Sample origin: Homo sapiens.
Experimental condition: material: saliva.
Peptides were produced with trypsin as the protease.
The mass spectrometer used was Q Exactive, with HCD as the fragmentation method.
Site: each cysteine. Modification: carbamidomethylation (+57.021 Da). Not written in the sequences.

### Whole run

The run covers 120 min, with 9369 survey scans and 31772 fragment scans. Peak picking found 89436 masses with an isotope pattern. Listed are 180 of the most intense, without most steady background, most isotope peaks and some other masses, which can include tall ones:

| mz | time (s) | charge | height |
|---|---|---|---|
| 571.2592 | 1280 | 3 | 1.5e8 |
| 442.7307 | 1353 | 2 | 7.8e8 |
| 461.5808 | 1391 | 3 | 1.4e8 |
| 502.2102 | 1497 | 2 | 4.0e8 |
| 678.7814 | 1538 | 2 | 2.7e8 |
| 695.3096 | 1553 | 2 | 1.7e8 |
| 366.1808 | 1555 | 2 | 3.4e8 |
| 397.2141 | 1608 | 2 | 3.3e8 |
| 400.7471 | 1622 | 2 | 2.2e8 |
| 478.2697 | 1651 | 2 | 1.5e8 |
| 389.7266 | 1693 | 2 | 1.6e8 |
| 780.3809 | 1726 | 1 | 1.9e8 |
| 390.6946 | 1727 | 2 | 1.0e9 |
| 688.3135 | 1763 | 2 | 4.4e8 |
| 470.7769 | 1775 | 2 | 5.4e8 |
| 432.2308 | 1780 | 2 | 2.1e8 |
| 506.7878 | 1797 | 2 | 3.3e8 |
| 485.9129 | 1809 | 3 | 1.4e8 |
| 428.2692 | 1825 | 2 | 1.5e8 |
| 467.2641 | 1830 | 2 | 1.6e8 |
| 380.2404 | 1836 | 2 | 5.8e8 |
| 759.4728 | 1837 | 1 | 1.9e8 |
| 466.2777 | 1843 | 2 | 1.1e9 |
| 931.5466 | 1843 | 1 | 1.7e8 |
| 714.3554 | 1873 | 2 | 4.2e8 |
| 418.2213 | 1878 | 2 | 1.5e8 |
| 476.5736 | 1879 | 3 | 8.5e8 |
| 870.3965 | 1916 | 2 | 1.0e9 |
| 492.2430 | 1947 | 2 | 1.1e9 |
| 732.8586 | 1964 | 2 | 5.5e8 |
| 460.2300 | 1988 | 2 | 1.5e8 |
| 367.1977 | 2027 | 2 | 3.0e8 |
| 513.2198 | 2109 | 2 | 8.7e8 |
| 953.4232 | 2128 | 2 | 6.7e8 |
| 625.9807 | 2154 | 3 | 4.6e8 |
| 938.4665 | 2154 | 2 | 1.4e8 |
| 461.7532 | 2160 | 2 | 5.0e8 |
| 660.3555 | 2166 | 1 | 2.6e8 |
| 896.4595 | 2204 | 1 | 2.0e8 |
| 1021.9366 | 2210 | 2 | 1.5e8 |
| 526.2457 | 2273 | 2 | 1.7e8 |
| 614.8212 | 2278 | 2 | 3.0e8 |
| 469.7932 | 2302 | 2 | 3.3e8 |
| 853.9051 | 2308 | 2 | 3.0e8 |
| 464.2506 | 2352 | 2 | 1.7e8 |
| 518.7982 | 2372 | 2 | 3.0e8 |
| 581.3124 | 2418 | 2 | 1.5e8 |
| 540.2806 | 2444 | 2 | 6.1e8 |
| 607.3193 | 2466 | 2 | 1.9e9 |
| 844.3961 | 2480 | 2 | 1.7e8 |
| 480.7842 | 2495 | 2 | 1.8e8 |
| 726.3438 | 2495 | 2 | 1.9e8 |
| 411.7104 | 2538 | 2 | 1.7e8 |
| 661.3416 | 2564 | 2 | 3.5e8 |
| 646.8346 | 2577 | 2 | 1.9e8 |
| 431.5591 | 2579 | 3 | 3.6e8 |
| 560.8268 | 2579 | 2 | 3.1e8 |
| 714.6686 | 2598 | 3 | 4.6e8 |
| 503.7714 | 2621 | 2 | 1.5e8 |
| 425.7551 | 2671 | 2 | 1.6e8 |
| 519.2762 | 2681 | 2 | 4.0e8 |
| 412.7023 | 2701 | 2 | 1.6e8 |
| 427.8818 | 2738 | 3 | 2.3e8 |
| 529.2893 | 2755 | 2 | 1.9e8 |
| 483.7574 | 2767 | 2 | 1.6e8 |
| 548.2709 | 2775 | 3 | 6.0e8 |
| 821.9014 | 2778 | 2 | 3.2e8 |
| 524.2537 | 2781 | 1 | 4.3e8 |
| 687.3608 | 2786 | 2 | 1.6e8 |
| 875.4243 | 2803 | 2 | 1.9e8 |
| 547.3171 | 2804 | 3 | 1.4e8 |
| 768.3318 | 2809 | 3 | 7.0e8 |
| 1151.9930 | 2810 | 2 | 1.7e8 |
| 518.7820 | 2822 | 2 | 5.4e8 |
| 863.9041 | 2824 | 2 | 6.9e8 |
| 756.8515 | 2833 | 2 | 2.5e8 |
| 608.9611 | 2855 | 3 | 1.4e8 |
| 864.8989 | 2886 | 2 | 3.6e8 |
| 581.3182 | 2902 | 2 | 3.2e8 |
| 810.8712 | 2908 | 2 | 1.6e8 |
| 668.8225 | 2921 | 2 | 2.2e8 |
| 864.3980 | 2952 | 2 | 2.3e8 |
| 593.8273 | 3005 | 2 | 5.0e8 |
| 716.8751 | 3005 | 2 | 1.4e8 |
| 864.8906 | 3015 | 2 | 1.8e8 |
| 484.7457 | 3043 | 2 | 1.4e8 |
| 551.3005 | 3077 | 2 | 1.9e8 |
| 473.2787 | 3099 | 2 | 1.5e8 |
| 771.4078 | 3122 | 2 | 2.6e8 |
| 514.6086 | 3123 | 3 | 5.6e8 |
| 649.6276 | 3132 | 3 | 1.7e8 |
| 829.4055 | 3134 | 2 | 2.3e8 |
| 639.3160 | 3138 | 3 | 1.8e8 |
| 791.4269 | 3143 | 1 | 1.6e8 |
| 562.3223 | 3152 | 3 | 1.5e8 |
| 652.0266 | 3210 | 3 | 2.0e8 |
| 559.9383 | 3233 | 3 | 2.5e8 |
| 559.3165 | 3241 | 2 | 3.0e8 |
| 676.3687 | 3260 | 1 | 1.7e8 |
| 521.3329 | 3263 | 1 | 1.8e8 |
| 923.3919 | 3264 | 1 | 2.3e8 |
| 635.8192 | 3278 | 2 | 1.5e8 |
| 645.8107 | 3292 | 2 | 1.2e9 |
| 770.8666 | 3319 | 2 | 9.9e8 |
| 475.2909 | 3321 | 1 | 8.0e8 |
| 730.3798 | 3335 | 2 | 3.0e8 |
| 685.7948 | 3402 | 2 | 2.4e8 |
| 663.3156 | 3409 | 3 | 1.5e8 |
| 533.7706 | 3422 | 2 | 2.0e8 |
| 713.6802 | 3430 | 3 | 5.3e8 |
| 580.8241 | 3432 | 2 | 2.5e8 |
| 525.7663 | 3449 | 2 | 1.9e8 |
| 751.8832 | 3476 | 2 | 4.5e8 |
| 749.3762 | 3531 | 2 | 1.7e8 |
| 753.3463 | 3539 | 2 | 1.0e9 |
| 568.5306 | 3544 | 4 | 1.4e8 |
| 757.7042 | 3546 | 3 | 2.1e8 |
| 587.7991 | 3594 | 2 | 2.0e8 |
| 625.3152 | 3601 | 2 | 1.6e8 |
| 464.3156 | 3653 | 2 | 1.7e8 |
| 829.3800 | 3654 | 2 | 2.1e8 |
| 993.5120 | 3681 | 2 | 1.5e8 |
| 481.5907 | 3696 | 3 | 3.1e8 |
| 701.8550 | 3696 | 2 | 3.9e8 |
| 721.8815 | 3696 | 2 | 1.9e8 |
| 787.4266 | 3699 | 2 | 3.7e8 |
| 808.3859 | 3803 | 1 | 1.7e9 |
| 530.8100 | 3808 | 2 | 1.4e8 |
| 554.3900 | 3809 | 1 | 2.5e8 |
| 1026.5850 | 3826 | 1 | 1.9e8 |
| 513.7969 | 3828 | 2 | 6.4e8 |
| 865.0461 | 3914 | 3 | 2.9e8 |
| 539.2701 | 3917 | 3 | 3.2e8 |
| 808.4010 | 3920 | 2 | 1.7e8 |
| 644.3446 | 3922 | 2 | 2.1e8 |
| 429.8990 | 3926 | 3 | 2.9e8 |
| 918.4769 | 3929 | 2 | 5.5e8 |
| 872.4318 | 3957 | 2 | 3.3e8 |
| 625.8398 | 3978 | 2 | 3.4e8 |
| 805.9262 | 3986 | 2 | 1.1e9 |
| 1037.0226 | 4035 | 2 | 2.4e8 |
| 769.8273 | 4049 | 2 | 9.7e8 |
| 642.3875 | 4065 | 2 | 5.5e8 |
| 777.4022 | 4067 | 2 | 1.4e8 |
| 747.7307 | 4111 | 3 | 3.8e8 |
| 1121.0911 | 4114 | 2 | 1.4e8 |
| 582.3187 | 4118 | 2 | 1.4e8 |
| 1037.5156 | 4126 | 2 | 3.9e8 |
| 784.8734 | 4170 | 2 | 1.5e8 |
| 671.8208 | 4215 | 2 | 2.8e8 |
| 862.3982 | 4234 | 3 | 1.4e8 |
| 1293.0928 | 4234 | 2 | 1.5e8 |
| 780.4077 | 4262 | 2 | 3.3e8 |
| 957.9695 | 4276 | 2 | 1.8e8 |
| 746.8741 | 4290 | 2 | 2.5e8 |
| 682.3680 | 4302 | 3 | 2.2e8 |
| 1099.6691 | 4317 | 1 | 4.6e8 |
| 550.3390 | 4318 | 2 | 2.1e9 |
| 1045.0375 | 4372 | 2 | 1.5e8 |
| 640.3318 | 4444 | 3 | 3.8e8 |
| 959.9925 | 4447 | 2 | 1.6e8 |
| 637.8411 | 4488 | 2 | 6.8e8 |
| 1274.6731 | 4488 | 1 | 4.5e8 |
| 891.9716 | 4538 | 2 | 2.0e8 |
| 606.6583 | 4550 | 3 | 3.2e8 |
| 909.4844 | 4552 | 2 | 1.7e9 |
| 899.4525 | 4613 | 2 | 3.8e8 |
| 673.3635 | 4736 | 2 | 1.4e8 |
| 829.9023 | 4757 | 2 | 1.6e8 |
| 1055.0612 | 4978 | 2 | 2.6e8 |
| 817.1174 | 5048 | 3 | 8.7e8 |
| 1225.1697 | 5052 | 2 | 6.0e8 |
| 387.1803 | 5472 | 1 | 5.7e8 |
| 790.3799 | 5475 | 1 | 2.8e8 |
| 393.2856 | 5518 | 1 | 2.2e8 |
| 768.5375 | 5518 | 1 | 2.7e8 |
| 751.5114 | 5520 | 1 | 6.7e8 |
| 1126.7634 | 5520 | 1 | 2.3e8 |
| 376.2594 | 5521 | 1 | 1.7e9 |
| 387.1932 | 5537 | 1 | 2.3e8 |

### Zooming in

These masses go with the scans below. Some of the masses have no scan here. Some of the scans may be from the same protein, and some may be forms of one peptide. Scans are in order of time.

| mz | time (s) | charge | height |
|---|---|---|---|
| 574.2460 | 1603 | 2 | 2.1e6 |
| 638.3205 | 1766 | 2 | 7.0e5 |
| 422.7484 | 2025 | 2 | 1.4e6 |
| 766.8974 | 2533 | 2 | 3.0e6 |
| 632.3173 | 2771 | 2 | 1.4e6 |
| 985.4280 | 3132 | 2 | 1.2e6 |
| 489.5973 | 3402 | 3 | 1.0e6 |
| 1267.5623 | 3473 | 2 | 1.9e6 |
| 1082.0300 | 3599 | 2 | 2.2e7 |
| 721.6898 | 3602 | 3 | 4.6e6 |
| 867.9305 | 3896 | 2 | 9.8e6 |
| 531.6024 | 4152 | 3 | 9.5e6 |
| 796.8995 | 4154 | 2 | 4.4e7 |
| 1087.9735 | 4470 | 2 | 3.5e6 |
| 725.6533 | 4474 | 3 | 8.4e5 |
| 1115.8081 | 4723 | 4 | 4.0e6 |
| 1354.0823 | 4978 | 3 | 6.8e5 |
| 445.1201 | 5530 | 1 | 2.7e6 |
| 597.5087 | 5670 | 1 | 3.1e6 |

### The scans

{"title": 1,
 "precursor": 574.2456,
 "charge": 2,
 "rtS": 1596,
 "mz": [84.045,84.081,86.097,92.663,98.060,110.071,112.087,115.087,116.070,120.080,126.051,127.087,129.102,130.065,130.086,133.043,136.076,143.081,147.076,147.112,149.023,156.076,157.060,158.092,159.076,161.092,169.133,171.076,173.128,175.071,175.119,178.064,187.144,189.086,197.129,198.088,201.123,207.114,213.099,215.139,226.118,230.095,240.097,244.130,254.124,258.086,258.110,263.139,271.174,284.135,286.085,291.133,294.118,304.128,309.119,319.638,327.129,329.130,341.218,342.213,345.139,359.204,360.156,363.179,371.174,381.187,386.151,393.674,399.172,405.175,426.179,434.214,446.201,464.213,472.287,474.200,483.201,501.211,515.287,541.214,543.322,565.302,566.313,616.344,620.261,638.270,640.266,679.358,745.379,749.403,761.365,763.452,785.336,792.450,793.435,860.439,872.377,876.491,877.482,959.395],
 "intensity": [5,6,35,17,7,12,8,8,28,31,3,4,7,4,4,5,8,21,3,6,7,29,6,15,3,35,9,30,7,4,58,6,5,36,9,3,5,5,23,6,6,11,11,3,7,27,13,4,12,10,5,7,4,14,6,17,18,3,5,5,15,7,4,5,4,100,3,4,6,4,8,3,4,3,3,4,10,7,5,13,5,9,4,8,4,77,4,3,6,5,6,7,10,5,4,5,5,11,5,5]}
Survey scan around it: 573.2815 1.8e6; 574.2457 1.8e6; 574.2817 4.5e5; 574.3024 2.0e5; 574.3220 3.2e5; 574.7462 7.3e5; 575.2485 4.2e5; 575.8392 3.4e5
Peak labels: y1 +H = 156.076, y2 +G = 213.099, y3 +A = 284.135, y4 +P = 381.187, y5 +C = 541.214, y6 +P = 638.270, y6 2+ = 319.638, y7 +F = 785.336, y8 +S = 872.377, y9 +S = 959.395, b2 +ST = 189.086, y4-H2O = 363.179, b2-H2O = 171.076, b3-H2O = 258.110, b4-H2O = 345.139, a2 = 161.092, internal-SS-CO = 147.076, internal-SS-H2O = 157.060, internal-SS = 175.071, internal-PAG = 226.118, internal-CPA = 329.130, internal-CPAG = 386.151, internal-PCPA = 426.179, internal-PCPAG = 483.201, immonium H = 110.071, immonium F = 120.080, immonium C(cam) = 133.043
Suggested sequence: STSSFPCPAGH - 0.99

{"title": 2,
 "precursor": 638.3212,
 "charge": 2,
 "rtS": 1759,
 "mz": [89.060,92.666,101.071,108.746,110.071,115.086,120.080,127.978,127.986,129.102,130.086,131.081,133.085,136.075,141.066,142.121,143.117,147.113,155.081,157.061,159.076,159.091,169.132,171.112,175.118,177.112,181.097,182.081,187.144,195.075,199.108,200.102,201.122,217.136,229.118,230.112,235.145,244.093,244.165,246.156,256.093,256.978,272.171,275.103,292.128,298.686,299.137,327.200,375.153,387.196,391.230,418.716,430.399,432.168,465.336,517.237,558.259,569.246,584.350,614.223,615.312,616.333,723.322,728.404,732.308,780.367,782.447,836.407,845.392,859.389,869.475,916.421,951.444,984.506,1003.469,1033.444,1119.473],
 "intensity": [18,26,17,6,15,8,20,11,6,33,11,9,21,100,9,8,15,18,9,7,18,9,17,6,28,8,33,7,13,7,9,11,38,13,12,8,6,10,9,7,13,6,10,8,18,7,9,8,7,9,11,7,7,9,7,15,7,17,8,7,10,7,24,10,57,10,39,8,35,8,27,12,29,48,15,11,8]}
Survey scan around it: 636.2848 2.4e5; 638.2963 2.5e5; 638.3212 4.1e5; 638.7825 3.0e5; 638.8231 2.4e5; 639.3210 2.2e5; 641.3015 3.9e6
Peak labels: y1 +R = 175.118, y2 +P = 272.171, y5 +LQA = 584.350, y7 +PT = 782.447, y8 +S = 869.475, y9 +D = 984.506, b2 +YQ = 292.128, b2-NH3 = 275.103, immonium Q = 101.071, immonium Y = 136.075
Suggested sequence: YQDSPTLQAPR - 0.99

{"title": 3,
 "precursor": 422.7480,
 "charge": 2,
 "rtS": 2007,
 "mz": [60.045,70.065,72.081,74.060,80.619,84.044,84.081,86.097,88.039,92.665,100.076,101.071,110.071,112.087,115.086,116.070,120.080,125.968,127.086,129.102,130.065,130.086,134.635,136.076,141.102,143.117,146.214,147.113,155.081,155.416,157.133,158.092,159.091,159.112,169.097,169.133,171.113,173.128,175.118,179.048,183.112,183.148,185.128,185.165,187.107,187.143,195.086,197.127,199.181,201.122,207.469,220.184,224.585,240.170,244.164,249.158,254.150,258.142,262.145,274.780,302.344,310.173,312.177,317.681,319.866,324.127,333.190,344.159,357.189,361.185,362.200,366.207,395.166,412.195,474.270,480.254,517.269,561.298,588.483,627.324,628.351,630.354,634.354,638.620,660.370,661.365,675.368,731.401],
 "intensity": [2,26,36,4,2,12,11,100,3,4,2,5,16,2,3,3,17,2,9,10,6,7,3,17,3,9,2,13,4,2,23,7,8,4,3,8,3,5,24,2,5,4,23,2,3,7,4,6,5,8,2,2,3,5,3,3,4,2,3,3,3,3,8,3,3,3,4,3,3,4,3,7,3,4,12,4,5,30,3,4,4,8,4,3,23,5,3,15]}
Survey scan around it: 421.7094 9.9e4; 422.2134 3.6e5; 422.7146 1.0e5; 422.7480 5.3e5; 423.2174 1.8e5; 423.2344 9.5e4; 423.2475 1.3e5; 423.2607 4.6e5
Peak labels: y1 +R = 175.118, y3 +GE = 361.185, y4 +L = 474.270, y5 +S = 561.298, y6 +V = 660.370, y7 +A = 731.401, y7 2+ = 366.207, b2 +LA = 185.128, y1-NH3 = 158.092, y3-NH3 = 344.159, a2 = 157.133, internal-AV-CO = 143.117, internal-VS-CO = 159.112, internal-VS-H2O = 169.097, internal-AV = 171.113, internal-SL-CO = 173.128, internal-SL-H2O = 183.112, internal-VS = 187.107, internal-SL = 201.122, immonium S = 60.045, immonium V = 72.081, immonium E-H2O = 84.044, immonium L/I = 86.097, immonium R-NH3 = 112.087
Suggested sequence: LAVSLGER - 0.99

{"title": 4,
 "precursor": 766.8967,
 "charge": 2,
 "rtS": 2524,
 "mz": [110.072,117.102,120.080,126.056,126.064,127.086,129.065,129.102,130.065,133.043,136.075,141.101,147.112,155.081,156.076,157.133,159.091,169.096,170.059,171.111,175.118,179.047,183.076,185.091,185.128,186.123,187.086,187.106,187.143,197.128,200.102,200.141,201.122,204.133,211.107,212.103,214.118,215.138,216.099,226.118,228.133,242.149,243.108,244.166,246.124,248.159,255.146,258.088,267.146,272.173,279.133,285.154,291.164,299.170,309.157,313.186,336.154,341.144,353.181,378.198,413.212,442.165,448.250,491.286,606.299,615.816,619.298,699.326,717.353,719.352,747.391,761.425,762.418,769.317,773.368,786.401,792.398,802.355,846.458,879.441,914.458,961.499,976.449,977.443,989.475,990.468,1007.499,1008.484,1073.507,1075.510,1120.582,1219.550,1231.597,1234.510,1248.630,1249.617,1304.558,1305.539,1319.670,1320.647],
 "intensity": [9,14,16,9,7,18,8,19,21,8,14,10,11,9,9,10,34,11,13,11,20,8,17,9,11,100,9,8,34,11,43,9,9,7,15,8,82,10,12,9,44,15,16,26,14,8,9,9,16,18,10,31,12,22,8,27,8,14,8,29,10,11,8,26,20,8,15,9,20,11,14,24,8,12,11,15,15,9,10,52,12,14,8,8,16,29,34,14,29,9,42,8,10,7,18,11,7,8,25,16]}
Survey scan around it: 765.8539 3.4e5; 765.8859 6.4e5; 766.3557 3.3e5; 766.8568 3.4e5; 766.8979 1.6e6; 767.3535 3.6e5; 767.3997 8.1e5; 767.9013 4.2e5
Peak labels: y1 +K = 147.112, y3 +GS = 291.164, y4 +S = 378.198, y5 +L = 491.286, y6 +D = 606.299, y8 +SV = 792.398, y9 +S = 879.441, y10 +Q = 1007.499, y11 +L = 1120.582, y12 +Q = 1248.630, y13 +A = 1319.670, b2 +NV = 214.118, b3 +A = 285.154, b4 +Q = 413.212, y1-H2O = 129.102, y10-H2O = 989.475, y10-NH3 = 990.468, y12-NH3 = 1231.597, y12-H2O 2+ = 615.816, b3-H2O = 267.146, a2 = 186.123, internal-VAQ = 299.170, internal-AQL = 313.186
Suggested sequence: NVAQLQSSVDLSGSK - 0.98

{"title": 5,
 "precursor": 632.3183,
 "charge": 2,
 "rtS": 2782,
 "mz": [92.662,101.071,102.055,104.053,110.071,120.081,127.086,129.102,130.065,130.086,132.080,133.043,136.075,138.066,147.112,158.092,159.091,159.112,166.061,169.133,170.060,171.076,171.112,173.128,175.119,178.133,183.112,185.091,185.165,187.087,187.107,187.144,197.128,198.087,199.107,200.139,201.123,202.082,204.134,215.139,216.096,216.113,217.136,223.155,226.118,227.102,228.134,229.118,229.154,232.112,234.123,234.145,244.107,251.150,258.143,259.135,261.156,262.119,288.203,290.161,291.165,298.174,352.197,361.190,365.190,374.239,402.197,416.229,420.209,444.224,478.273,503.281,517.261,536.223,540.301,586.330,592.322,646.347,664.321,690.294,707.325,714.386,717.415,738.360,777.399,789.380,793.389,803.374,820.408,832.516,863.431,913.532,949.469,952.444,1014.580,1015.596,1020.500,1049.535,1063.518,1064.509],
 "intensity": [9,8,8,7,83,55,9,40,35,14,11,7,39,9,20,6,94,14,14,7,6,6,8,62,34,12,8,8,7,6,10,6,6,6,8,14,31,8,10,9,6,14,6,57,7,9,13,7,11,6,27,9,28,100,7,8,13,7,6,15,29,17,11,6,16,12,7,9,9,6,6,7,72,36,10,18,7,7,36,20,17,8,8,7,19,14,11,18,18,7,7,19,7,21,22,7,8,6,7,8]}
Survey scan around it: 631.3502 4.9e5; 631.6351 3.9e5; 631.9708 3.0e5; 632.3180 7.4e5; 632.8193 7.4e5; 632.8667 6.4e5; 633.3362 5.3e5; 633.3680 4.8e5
Peak labels: y1 +R = 175.119, y4 +SNC = 536.223, y5 +K(carb) = 707.325, y6 +L = 820.408, y8 +GW = 1063.518, b2 +SL = 201.123, b3 +G = 258.143, b4 +W = 444.224, y1-NH3 = 158.092, y5-NH3 = 690.294, y6-NH3 = 803.374, y6-NH3 2+ = 402.197, b2-H2O = 183.112, a2 = 173.128, a4 = 416.229, immonium C(cam) = 133.043, immonium W = 159.091
Suggested sequence: SLGWLK(carb)SNCR - 0.90

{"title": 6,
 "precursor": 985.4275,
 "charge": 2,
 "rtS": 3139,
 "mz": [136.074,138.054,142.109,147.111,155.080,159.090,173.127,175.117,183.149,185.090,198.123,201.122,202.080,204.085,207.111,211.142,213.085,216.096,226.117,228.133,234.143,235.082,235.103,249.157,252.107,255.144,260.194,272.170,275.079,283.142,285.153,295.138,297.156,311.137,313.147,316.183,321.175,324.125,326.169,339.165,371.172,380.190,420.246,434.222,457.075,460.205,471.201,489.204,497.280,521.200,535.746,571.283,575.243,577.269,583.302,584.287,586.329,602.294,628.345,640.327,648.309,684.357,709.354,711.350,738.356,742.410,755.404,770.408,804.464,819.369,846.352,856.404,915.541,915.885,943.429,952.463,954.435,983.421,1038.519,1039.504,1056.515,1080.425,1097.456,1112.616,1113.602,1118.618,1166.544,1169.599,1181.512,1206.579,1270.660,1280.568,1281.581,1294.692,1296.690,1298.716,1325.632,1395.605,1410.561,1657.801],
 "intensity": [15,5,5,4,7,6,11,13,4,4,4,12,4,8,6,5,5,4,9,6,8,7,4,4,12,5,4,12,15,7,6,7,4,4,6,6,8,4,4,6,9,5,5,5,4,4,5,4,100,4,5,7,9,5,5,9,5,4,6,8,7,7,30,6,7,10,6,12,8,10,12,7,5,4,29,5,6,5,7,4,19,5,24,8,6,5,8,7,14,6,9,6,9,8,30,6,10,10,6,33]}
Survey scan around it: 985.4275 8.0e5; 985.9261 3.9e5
Peak labels: y1 +R = 175.117, y2 +P = 272.170, y4 +PQ = 497.280, y6 +PD = 709.354, y10 = 1181.512, y11 +V = 1280.568, y12 +D = 1395.605, b2 +DP = 213.085, b6 = 575.243, y2-NH3 = 255.144, a2 = 185.090, internal-GAS = 216.096, internal-PGA = 226.117, internal-PGAS = 313.147, y11 isotope = 1281.581
Suggested sequence: DPGASFDVNDQDPDPQPR - 0.99

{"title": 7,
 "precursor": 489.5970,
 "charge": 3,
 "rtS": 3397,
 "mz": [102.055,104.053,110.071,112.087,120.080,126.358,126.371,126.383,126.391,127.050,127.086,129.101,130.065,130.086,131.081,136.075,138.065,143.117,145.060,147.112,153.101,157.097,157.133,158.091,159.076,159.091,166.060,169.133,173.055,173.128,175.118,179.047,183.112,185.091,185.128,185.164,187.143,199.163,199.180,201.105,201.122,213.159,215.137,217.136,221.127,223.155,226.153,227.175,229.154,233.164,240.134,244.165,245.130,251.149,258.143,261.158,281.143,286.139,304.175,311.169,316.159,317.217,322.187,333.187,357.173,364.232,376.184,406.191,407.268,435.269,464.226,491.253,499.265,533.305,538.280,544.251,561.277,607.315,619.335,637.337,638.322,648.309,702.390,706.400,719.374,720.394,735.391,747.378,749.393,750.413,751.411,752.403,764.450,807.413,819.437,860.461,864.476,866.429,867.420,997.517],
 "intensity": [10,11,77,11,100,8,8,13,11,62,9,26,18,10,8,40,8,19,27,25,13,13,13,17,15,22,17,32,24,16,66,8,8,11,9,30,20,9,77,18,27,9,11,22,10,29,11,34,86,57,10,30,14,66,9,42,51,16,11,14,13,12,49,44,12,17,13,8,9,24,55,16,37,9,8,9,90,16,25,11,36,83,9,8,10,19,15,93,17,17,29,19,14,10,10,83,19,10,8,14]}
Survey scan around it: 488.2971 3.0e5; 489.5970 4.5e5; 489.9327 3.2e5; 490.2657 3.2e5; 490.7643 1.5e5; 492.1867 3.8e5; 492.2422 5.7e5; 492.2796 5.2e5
Peak labels: y1 +R = 175.118, y3 +GT = 333.187, y4 +M = 464.226, y5 +P = 561.277, y5 2+ = 281.143, y6 +S = 648.309, y7 +V = 747.378, y8 +L = 860.461, y9 +H = 997.517, y9 2+ = 499.265, b2 +GD = 173.055, b3 +L = 286.139, b4 +A = 357.173, b6 +IH = 607.315, b7 +L = 720.394, y1-NH3 = 158.091, y3-NH3 = 316.159, y5-NH3 = 544.251, b7-H2O = 702.390, a2 = 145.060, a3 = 258.143, internal-AIH = 322.187, internal-IHL = 364.232, internal-LAIH = 435.269, immonium M = 104.053, immonium H = 110.071, immonium R-NH3 = 112.087
Suggested sequence: GDLAIHLVSPMGTR - 0.99

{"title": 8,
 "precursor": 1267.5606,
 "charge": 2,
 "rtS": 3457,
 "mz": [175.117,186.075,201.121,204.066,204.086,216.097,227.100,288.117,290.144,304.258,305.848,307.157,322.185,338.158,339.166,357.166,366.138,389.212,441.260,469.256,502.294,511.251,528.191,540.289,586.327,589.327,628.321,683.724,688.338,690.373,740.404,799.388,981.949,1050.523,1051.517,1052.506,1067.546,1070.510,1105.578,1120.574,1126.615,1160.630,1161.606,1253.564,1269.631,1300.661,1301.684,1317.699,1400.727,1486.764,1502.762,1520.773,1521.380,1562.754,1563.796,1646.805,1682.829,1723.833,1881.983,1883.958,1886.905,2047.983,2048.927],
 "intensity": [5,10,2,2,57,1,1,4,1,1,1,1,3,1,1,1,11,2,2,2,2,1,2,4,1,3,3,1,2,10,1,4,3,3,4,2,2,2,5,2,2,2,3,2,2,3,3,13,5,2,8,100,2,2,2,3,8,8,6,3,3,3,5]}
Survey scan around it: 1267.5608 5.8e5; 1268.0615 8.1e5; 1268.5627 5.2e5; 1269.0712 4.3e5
Peak labels: y1 +R = 175.117, y2 +D = 290.144, y3 +V = 389.212, y4 +I = 502.294, y5 +S = 589.327, y6 +T = 690.373, b3 +TGE = 288.117, b6 +INI = 628.321, HexNAc-H2O oxonium = 186.075, HexNAc oxonium = 204.086, HexHexNAc oxonium = 366.138, Hex2HexNAc oxonium = 528.191, Y0 = 1317.699, Y1 = 1520.773, Y2 = 1723.833, internal-SI = 201.121
Suggested sequence: TGEIN(HexNAc2Hex5)ITSIVDR - 0.90

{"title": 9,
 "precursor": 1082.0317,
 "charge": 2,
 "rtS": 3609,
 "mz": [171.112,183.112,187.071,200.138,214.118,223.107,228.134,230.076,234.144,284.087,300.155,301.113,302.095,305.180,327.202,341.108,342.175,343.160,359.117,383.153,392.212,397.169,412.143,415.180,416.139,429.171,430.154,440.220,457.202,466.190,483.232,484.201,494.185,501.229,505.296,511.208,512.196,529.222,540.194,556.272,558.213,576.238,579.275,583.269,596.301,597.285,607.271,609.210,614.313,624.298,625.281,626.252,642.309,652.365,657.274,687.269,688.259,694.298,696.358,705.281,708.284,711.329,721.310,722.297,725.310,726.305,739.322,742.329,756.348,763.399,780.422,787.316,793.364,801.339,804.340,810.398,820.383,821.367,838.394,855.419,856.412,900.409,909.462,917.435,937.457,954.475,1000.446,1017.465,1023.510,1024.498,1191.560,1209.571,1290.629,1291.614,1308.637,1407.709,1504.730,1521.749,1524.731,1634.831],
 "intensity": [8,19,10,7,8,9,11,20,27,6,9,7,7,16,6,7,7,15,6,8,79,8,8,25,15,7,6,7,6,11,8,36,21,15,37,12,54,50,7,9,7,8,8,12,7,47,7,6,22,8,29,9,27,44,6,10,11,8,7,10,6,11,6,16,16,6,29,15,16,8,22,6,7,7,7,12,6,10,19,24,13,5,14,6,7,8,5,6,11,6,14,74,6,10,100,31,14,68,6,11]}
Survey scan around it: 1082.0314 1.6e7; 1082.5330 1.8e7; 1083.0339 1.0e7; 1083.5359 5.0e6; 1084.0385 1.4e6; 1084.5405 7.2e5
Peak labels: y2 +SK = 234.144, y3 +A = 305.180, y4 +S = 392.212, y5 +I = 505.296, y6 +F = 652.365, y7 +Q = 780.422, y8 +E = 909.462, y9 +N = 1023.510, y11 +EG = 1209.571, y12 +V = 1308.637, y13 +V = 1407.709, y14 +N = 1521.749, y15 +I = 1634.831, b2 +LG = 171.112, b3 +E = 300.155, b4 +D = 415.180, b5 +N = 529.222, b6 +I = 642.309, b7 +N = 756.348, b8 +V = 855.419, b9 +V = 954.475, y7-NH3 = 763.399, y11-H2O = 1191.560, y12-H2O = 1290.629, y12-NH3 = 1291.614, y14-NH3 = 1504.730, b4-H2O = 397.169, b5-H2O = 511.208, b5-NH3 = 512.196, b6-H2O = 624.298, b6-NH3 = 625.281, b7-NH3 = 739.322, b8-NH3 = 838.394, b9-NH3 = 937.457, a5 = 501.229, a6 = 614.313, internal-GE = 187.071, internal-NI-CO = 200.138, internal-NV = 214.118, internal-NI = 228.134, internal-DN = 230.076, internal-GED-H2O = 284.087, internal-EGN = 301.113, internal-GED = 302.095, internal-INV = 327.202, internal-EDN-H2O = 341.108, internal-NIN = 342.175, internal-DNI = 343.160, internal-EDN = 359.117, internal-GEDN = 416.139, internal-GNEQ = 429.171, internal-EGNE = 430.154, internal-DNIN = 457.202
Suggested sequence: LGEDNINVVEGNEQFISASK - 0.99

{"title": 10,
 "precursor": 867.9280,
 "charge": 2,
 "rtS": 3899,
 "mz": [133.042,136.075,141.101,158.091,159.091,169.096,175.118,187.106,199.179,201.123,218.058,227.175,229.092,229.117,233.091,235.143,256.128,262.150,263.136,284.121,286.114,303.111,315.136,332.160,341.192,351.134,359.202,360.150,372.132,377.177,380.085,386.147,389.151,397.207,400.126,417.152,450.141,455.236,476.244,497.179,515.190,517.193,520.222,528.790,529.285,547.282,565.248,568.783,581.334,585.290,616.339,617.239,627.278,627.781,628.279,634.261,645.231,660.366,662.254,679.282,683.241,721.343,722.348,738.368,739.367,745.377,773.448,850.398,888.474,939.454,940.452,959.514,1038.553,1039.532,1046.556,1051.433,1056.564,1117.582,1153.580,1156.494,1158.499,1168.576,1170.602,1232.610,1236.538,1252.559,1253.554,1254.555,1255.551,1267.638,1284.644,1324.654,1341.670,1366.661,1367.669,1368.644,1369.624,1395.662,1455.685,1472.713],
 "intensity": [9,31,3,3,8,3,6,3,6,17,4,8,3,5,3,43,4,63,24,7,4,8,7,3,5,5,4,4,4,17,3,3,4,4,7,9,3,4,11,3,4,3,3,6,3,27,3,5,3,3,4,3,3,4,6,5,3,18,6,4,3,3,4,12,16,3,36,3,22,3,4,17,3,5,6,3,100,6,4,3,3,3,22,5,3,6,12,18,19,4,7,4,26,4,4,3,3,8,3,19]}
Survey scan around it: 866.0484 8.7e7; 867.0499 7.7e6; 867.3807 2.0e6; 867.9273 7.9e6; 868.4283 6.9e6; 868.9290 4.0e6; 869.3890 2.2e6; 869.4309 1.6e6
Peak labels: y1 +R = 175.118, y2 +S = 262.150, y3 +D = 377.177, y4 +V = 476.244, y5 +A = 547.282, y6 +L = 660.366, y7 +L = 773.448, y8 +D = 888.474, y9 +A = 959.514, y10 +P = 1056.564, y10 2+ = 528.790, y11 +N = 1170.602, y12 +N = 1284.644, y13 +G = 1341.670, y14 +M = 1472.713, b2 +YV = 263.136, b5 +MGN = 565.248, b6 +N = 679.282, y1-NH3 = 158.091, y3-NH3 = 360.150, y10-H2O = 1038.553, y10-NH3 = 1039.532, y11-NH3 = 1153.580, y13-NH3 = 1324.654, b6-NH3 = 662.254, b14-H2O = 1455.685, a2 = 235.143, internal-PA-CO = 141.101, internal-PA = 169.096, internal-LL-CO = 199.179, internal-DL-CO = 201.123, internal-LL = 227.175, internal-NN = 229.092, internal-DL = 229.117, internal-PAD = 284.121, internal-GNN = 286.114, internal-MGN = 303.111, internal-PADL = 397.207, internal-MGNN = 417.152, immonium Y = 136.075
Suggested sequence: YVMGNNPADLLAVDSR - 0.99

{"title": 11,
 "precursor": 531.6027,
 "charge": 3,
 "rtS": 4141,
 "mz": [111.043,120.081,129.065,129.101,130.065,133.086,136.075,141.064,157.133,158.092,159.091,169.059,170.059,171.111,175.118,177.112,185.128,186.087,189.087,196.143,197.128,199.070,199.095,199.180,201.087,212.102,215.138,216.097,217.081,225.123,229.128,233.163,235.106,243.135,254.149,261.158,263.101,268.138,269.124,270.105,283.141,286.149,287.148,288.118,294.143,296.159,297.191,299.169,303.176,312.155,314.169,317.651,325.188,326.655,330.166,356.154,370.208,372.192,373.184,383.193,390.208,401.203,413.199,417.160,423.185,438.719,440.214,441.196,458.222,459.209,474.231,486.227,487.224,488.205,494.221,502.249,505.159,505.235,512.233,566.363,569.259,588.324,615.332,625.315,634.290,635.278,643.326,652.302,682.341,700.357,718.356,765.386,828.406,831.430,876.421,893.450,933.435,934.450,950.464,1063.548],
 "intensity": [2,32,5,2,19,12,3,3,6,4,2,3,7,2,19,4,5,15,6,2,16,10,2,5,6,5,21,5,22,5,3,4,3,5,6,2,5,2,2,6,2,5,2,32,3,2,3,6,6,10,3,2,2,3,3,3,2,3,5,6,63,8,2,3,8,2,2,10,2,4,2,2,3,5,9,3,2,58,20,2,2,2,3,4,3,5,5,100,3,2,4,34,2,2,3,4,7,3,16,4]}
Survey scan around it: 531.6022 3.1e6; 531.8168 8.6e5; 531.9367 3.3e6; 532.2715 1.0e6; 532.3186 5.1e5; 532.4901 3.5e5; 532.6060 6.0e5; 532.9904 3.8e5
Peak labels: y1 +R = 175.118, y2 +Q = 303.176, y3 +S = 390.208, y4 +D = 505.235, y5 +F = 652.302, y5 2+ = 326.655, y6 +I = 765.386, y6 2+ = 383.193, y7 +Q = 893.450, y8 +G = 950.464, y9 +L = 1063.548, b2 +EL = 243.135, b3 +S = 330.166, b4 +E = 459.209, b6 +AL = 643.326, b8 +GQ = 828.406, y1-NH3 = 158.092, y2-NH3 = 286.149, y3-NH3 = 373.184, y4-H2O = 487.224, y4-NH3 = 488.205, y5-H2O = 634.290, y5-NH3 = 635.278, y5-H2O 2+ = 317.651, y7-NH3 = 876.421, y8-NH3 = 933.435, b2-H2O = 225.123, b3-H2O = 312.155, b4-H2O = 441.196, b5-H2O = 512.233, b6-H2O = 625.315, b7-H2O = 682.341, a2 = 215.138, a6 = 615.332, internal-AL-CO = 157.133, internal-LG = 171.111, internal-AL = 185.128, internal-GQ = 186.087, internal-SE-CO = 189.087, internal-SE-H2O = 199.070, internal-EA = 201.087, internal-SQ = 216.097, internal-SE = 217.081, internal-IF-CO = 233.163, internal-FD-CO = 235.106, internal-IF = 261.158, internal-FD = 263.101, internal-SEA-H2O = 270.105, internal-SEA = 288.118, internal-EAL-H2O = 296.159, internal-LGQ = 299.169, internal-EAL = 314.169, internal-ALGQ = 370.208, internal-LSEA = 401.203, immonium F = 120.081
Suggested sequence: ELSEALGQIFDSQR - 0.99

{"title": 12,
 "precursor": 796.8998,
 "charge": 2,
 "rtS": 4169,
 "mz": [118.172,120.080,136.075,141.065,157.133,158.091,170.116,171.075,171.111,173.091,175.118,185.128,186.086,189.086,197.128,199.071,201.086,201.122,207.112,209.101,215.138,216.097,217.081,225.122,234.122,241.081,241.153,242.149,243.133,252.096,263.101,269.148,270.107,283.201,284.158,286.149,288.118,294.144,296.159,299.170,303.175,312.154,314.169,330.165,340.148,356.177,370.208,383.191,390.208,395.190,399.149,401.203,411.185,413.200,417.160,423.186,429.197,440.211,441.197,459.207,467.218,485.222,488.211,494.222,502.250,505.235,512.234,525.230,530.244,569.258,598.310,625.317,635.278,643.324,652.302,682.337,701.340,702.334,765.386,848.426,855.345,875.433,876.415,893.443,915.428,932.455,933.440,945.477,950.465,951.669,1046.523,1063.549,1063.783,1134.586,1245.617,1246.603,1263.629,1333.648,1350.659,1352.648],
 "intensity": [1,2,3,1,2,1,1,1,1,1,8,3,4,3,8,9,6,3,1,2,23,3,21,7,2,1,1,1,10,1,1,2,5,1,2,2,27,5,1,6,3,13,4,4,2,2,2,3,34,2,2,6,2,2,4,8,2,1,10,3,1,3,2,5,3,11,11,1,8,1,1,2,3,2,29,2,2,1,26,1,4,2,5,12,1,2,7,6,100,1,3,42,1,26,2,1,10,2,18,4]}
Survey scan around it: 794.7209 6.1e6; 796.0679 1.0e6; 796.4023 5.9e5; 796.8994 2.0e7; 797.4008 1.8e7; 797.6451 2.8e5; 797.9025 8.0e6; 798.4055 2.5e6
The same neutral mass as scan 11, in a different charge state and at about the same time. Shared peaks include that scan's y2, y3, y4, y5, y6, y7, y8 and y9.
Peak labels: y1 +R = 175.118, y2 +Q = 303.175, y3 +S = 390.208, y4 +D = 505.235, y5 +F = 652.302, y6 +I = 765.386, y7 +Q = 893.443, y8 +G = 950.465, y9 +L = 1063.549, y10 +A = 1134.586, y11 +E = 1263.629, y12 +S = 1350.659, b2 +EL = 243.133, b3 +S = 330.165, b4 +E = 459.207, b5 +A = 530.244, b6 +L = 643.324, y1-NH3 = 158.091, y2-NH3 = 286.149, y4-NH3 = 488.211, y5-NH3 = 635.278, y7-H2O = 875.433, y7-NH3 = 876.415, y8-H2O = 932.455, y8-NH3 = 933.440, y9-NH3 = 1046.523, y11-H2O = 1245.617, y11-NH3 = 1246.603, b2-H2O = 225.122, b3-H2O = 312.154, b4-H2O = 441.197, b5-H2O = 512.234, b6-H2O = 625.317, b7-H2O = 682.337, a2 = 215.138, a5 = 502.250, internal-AL-CO = 157.133, internal-LG = 171.111, internal-EA-CO = 173.091, internal-AL = 185.128, internal-GQ = 186.086, internal-SE-CO = 189.086, internal-SE-H2O = 199.071, internal-EA = 201.086, internal-LS = 201.122, internal-SQ = 216.097, internal-SE = 217.081, internal-QI = 242.149, internal-FD = 263.101, internal-SEA-H2O = 270.107, internal-SEA = 288.118, internal-EAL-H2O = 296.159, internal-LGQ = 299.170, internal-EAL = 314.169, internal-ALGQ = 370.208, internal-LSEA = 401.203, immonium F = 120.080
Suggested sequence: ELSEALGQIFDSQR - 0.99

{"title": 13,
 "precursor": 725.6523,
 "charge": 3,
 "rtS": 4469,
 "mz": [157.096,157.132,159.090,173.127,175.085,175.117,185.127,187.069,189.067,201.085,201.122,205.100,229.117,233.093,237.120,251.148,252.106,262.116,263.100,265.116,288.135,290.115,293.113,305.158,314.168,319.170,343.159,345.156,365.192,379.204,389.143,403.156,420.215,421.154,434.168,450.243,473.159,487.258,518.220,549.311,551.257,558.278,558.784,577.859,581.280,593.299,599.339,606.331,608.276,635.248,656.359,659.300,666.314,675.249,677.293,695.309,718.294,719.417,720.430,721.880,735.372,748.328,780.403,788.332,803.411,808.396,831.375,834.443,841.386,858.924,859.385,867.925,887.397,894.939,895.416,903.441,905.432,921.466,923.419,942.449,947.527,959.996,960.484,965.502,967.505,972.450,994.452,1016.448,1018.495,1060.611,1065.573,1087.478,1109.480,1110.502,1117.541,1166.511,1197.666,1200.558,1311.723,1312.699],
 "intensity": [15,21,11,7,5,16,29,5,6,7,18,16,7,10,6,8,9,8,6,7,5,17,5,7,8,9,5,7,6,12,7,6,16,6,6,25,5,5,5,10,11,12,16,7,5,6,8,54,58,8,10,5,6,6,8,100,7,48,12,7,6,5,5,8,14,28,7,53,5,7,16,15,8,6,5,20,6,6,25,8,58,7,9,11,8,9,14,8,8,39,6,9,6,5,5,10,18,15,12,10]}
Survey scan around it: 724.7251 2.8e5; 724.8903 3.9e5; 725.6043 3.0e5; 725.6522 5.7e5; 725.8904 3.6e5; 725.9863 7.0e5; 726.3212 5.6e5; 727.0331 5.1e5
Peak labels: y1 +R = 175.117, y3 +GS = 319.170, y4 +T = 420.215, y5 +M = 551.257, y6 +G = 608.276, y7 +S = 695.309, y8 +L = 808.396, y9 +D = 923.419, y10 +A = 994.452, y11 +D = 1109.480, y12 +G = 1166.511, b2 +TM = 233.093, b3 +G = 290.115, b4 +M = 421.154, b6 +VD = 635.248, b7 +I = 748.328, y7-H2O = 677.293, a2 = 205.100, internal-GMV = 288.135
Suggested sequence: TMGMVDIFNGDADLSGMTGSR - 0.99

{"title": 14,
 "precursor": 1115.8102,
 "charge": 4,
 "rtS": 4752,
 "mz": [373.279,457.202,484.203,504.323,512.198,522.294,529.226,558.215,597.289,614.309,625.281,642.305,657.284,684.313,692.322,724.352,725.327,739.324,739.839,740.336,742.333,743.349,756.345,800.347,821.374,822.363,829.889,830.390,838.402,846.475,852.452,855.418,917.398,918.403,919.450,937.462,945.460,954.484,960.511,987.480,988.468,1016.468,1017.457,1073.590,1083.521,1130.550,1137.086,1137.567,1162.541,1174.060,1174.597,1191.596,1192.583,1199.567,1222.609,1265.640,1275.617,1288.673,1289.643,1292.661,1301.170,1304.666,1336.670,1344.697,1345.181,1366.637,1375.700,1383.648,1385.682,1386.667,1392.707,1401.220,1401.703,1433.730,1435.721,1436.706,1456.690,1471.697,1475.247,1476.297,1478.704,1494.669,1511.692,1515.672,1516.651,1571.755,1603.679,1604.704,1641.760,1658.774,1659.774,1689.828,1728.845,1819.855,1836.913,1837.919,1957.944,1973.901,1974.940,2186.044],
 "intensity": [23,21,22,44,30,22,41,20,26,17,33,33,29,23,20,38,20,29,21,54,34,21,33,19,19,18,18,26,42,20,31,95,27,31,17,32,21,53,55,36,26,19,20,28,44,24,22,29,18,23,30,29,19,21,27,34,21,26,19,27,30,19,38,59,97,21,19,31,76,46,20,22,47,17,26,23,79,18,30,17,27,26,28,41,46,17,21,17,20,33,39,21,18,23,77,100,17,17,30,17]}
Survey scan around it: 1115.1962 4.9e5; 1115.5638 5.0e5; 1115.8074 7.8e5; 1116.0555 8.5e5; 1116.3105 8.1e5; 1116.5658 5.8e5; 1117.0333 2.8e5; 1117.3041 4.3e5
Relative to scan 9, the neutral mass is about 2297.16 Da heavier. Recurring here: scan 9's b5, b6, b7, b8 and b9.
Peak labels: y3 +LIK = 373.279, y4 +M = 504.323, y7 +NDI = 846.475, y8 +N = 960.511, y9 +L = 1073.590, y11 +NT = 1288.673, y12 +S = 1375.700, y16 = 1836.913, y17 2+ +H = 987.480, y20 2+ +SIV = 1137.086, y21 2+ +K(carb) = 1222.609, y24 2+ +SAS = 1345.181, y25 2+ +I = 1401.703, y26 2+ +F = 1475.247, b5 = 529.226, b6 +I = 642.305, b7 +N = 756.345, b8 +V = 855.418, b9 +V = 954.484, b10 +E = 1083.521, b13 +GNE = 1383.648, b14 +Q = 1511.692, b15 +F = 1658.774, y16-NH3 = 1819.855, y23-H2O 2+ = 1292.661, y24-NH3 2+ = 1336.670, y25-H2O 2+ = 1392.707, y35-NH3 2+ = 1957.944, b5-NH3 = 512.198, b6-NH3 = 625.281, b7-NH3 = 739.324, b8-NH3 = 838.402, b9-NH3 = 937.462, b13-NH3 = 1366.637, b14-NH3 = 1494.669, b15-NH3 = 1641.760, a6 = 614.309, internal-DNIN = 457.202, b15 isotope = 1659.774, y16 isotope = 1837.919
Suggested sequence: LGEDNINVVEGNEQFISASK(carb)SIVHPSYNSNTLNNDIMLIK - 0.85; something else - 0.15

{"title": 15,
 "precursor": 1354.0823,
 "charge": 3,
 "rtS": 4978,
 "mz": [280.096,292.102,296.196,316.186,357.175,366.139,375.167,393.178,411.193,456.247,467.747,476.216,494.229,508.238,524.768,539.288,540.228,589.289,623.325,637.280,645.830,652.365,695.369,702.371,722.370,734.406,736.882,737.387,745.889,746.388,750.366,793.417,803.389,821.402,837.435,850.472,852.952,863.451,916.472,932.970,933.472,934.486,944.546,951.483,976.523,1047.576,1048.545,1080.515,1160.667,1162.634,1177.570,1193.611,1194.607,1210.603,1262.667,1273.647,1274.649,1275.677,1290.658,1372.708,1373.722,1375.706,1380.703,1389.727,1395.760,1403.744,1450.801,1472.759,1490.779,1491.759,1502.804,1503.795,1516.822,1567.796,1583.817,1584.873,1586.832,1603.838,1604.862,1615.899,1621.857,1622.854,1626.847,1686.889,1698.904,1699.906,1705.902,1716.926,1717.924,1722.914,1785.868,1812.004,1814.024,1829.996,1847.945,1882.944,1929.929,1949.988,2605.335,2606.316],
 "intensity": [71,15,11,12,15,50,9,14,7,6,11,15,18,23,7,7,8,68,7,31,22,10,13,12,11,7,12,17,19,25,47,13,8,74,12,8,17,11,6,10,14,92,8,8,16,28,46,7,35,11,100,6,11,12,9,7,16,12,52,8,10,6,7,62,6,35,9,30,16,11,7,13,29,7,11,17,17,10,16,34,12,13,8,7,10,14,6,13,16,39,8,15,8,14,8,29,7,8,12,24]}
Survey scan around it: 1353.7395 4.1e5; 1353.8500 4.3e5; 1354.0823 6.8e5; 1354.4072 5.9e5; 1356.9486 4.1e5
Peak labels: y21 2+ = 1162.634, b9 = 934.486, b10 +L = 1047.576, b12 +QD = 1290.658, b29 2+ = 1586.832, b31 2+ +SL = 1686.889, y31-H2O 2+ = 1717.924, b9-H2O = 916.472, b12-NH3 = 1273.647, b13-H2O = 1373.722, b16-NH3 = 1716.926, b17-NH3 = 1829.996, b30-NH3 2+ = 1621.857, b34-NH3 2+ = 1847.945, b12-NH3 isotope = 1274.649
Suggested sequence: ATVAVYLESLQDTKITLIINWLQEALSSASLAHMKAK picked at isotope +3 - 0.35; something else - 0.65

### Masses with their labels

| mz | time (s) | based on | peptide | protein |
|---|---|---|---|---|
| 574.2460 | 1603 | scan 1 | STSSFPCPAGH | LGALS3BP |
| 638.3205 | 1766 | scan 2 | YQDSPTLQAPR | PEBP4 |
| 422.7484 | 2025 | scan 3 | LAVSLGER | IGKV4-1 |
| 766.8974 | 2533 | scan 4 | NVAQLQSSVDLSGSK | FCGBP |
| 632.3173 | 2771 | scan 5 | SLGWLK(carb)SNCR | LGALS3BP |
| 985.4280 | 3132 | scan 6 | DPGASFDVNDQDPDPQPR | FURIN |
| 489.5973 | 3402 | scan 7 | GDLAIHLVSPMGTR | FURIN |
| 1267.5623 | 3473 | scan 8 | TGEIN(HexNAc2Hex5)ITSIVDR | DSG1, a contaminant |
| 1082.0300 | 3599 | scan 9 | LGEDNINVVEGNEQFISASK | PRSS1 of Bos taurus, a contaminant |
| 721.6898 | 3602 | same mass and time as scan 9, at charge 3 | LGEDNINVVEGNEQFISASK | PRSS1 of Bos taurus, a contaminant |
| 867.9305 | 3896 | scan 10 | YVMGNNPADLLAVDSR | DSG1, a contaminant |
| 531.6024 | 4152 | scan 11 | ELSEALGQIFDSQR | LGALS3BP |
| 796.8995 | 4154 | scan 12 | ELSEALGQIFDSQR | LGALS3BP |
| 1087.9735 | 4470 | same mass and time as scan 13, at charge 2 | TMGMVDIFNGDADLSGMTGSR | SERPINB3 |
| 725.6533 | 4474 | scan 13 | TMGMVDIFNGDADLSGMTGSR | SERPINB3 |
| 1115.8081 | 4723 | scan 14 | LGEDNINVVEGNEQFISASK(carb)SIVHPSYNSNTLNNDIMLIK | PRSS1 of Bos taurus, a contaminant |
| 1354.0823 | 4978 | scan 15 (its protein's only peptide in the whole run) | ATVAVYLESLQDTKITLIINWLQEALSSASLAHMKAK picked at isotope +3 (only a guess) | APOB, if the peptide is right (rests on one peptide) |
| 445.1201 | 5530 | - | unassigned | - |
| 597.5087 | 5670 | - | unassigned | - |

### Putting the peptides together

- Scans 1, 5, 11 and 12: 3 peptides of Galectin-3-binding protein (LGALS3BP, Q08380). These scans cover residues 105-114, 138-151 and 555-565 of its 585 residues.
- Scans 6 and 7: 2 peptides of Furin (FURIN, P09958). These scans cover residues 168-185 and 499-512 of its 794 residues.
- Scans 8 and 10: 2 peptides of Desmoglein-1 (DSG1, Q02413), a common contaminant. These scans cover residues 106-117 and 423-438 of its 1049 residues.
- Scans 9 and 14: 2 peptides of Serine protease 1 (PRSS1, P00760, Bos taurus), a common contaminant. These scans cover residues 73-112 of its 246 residues.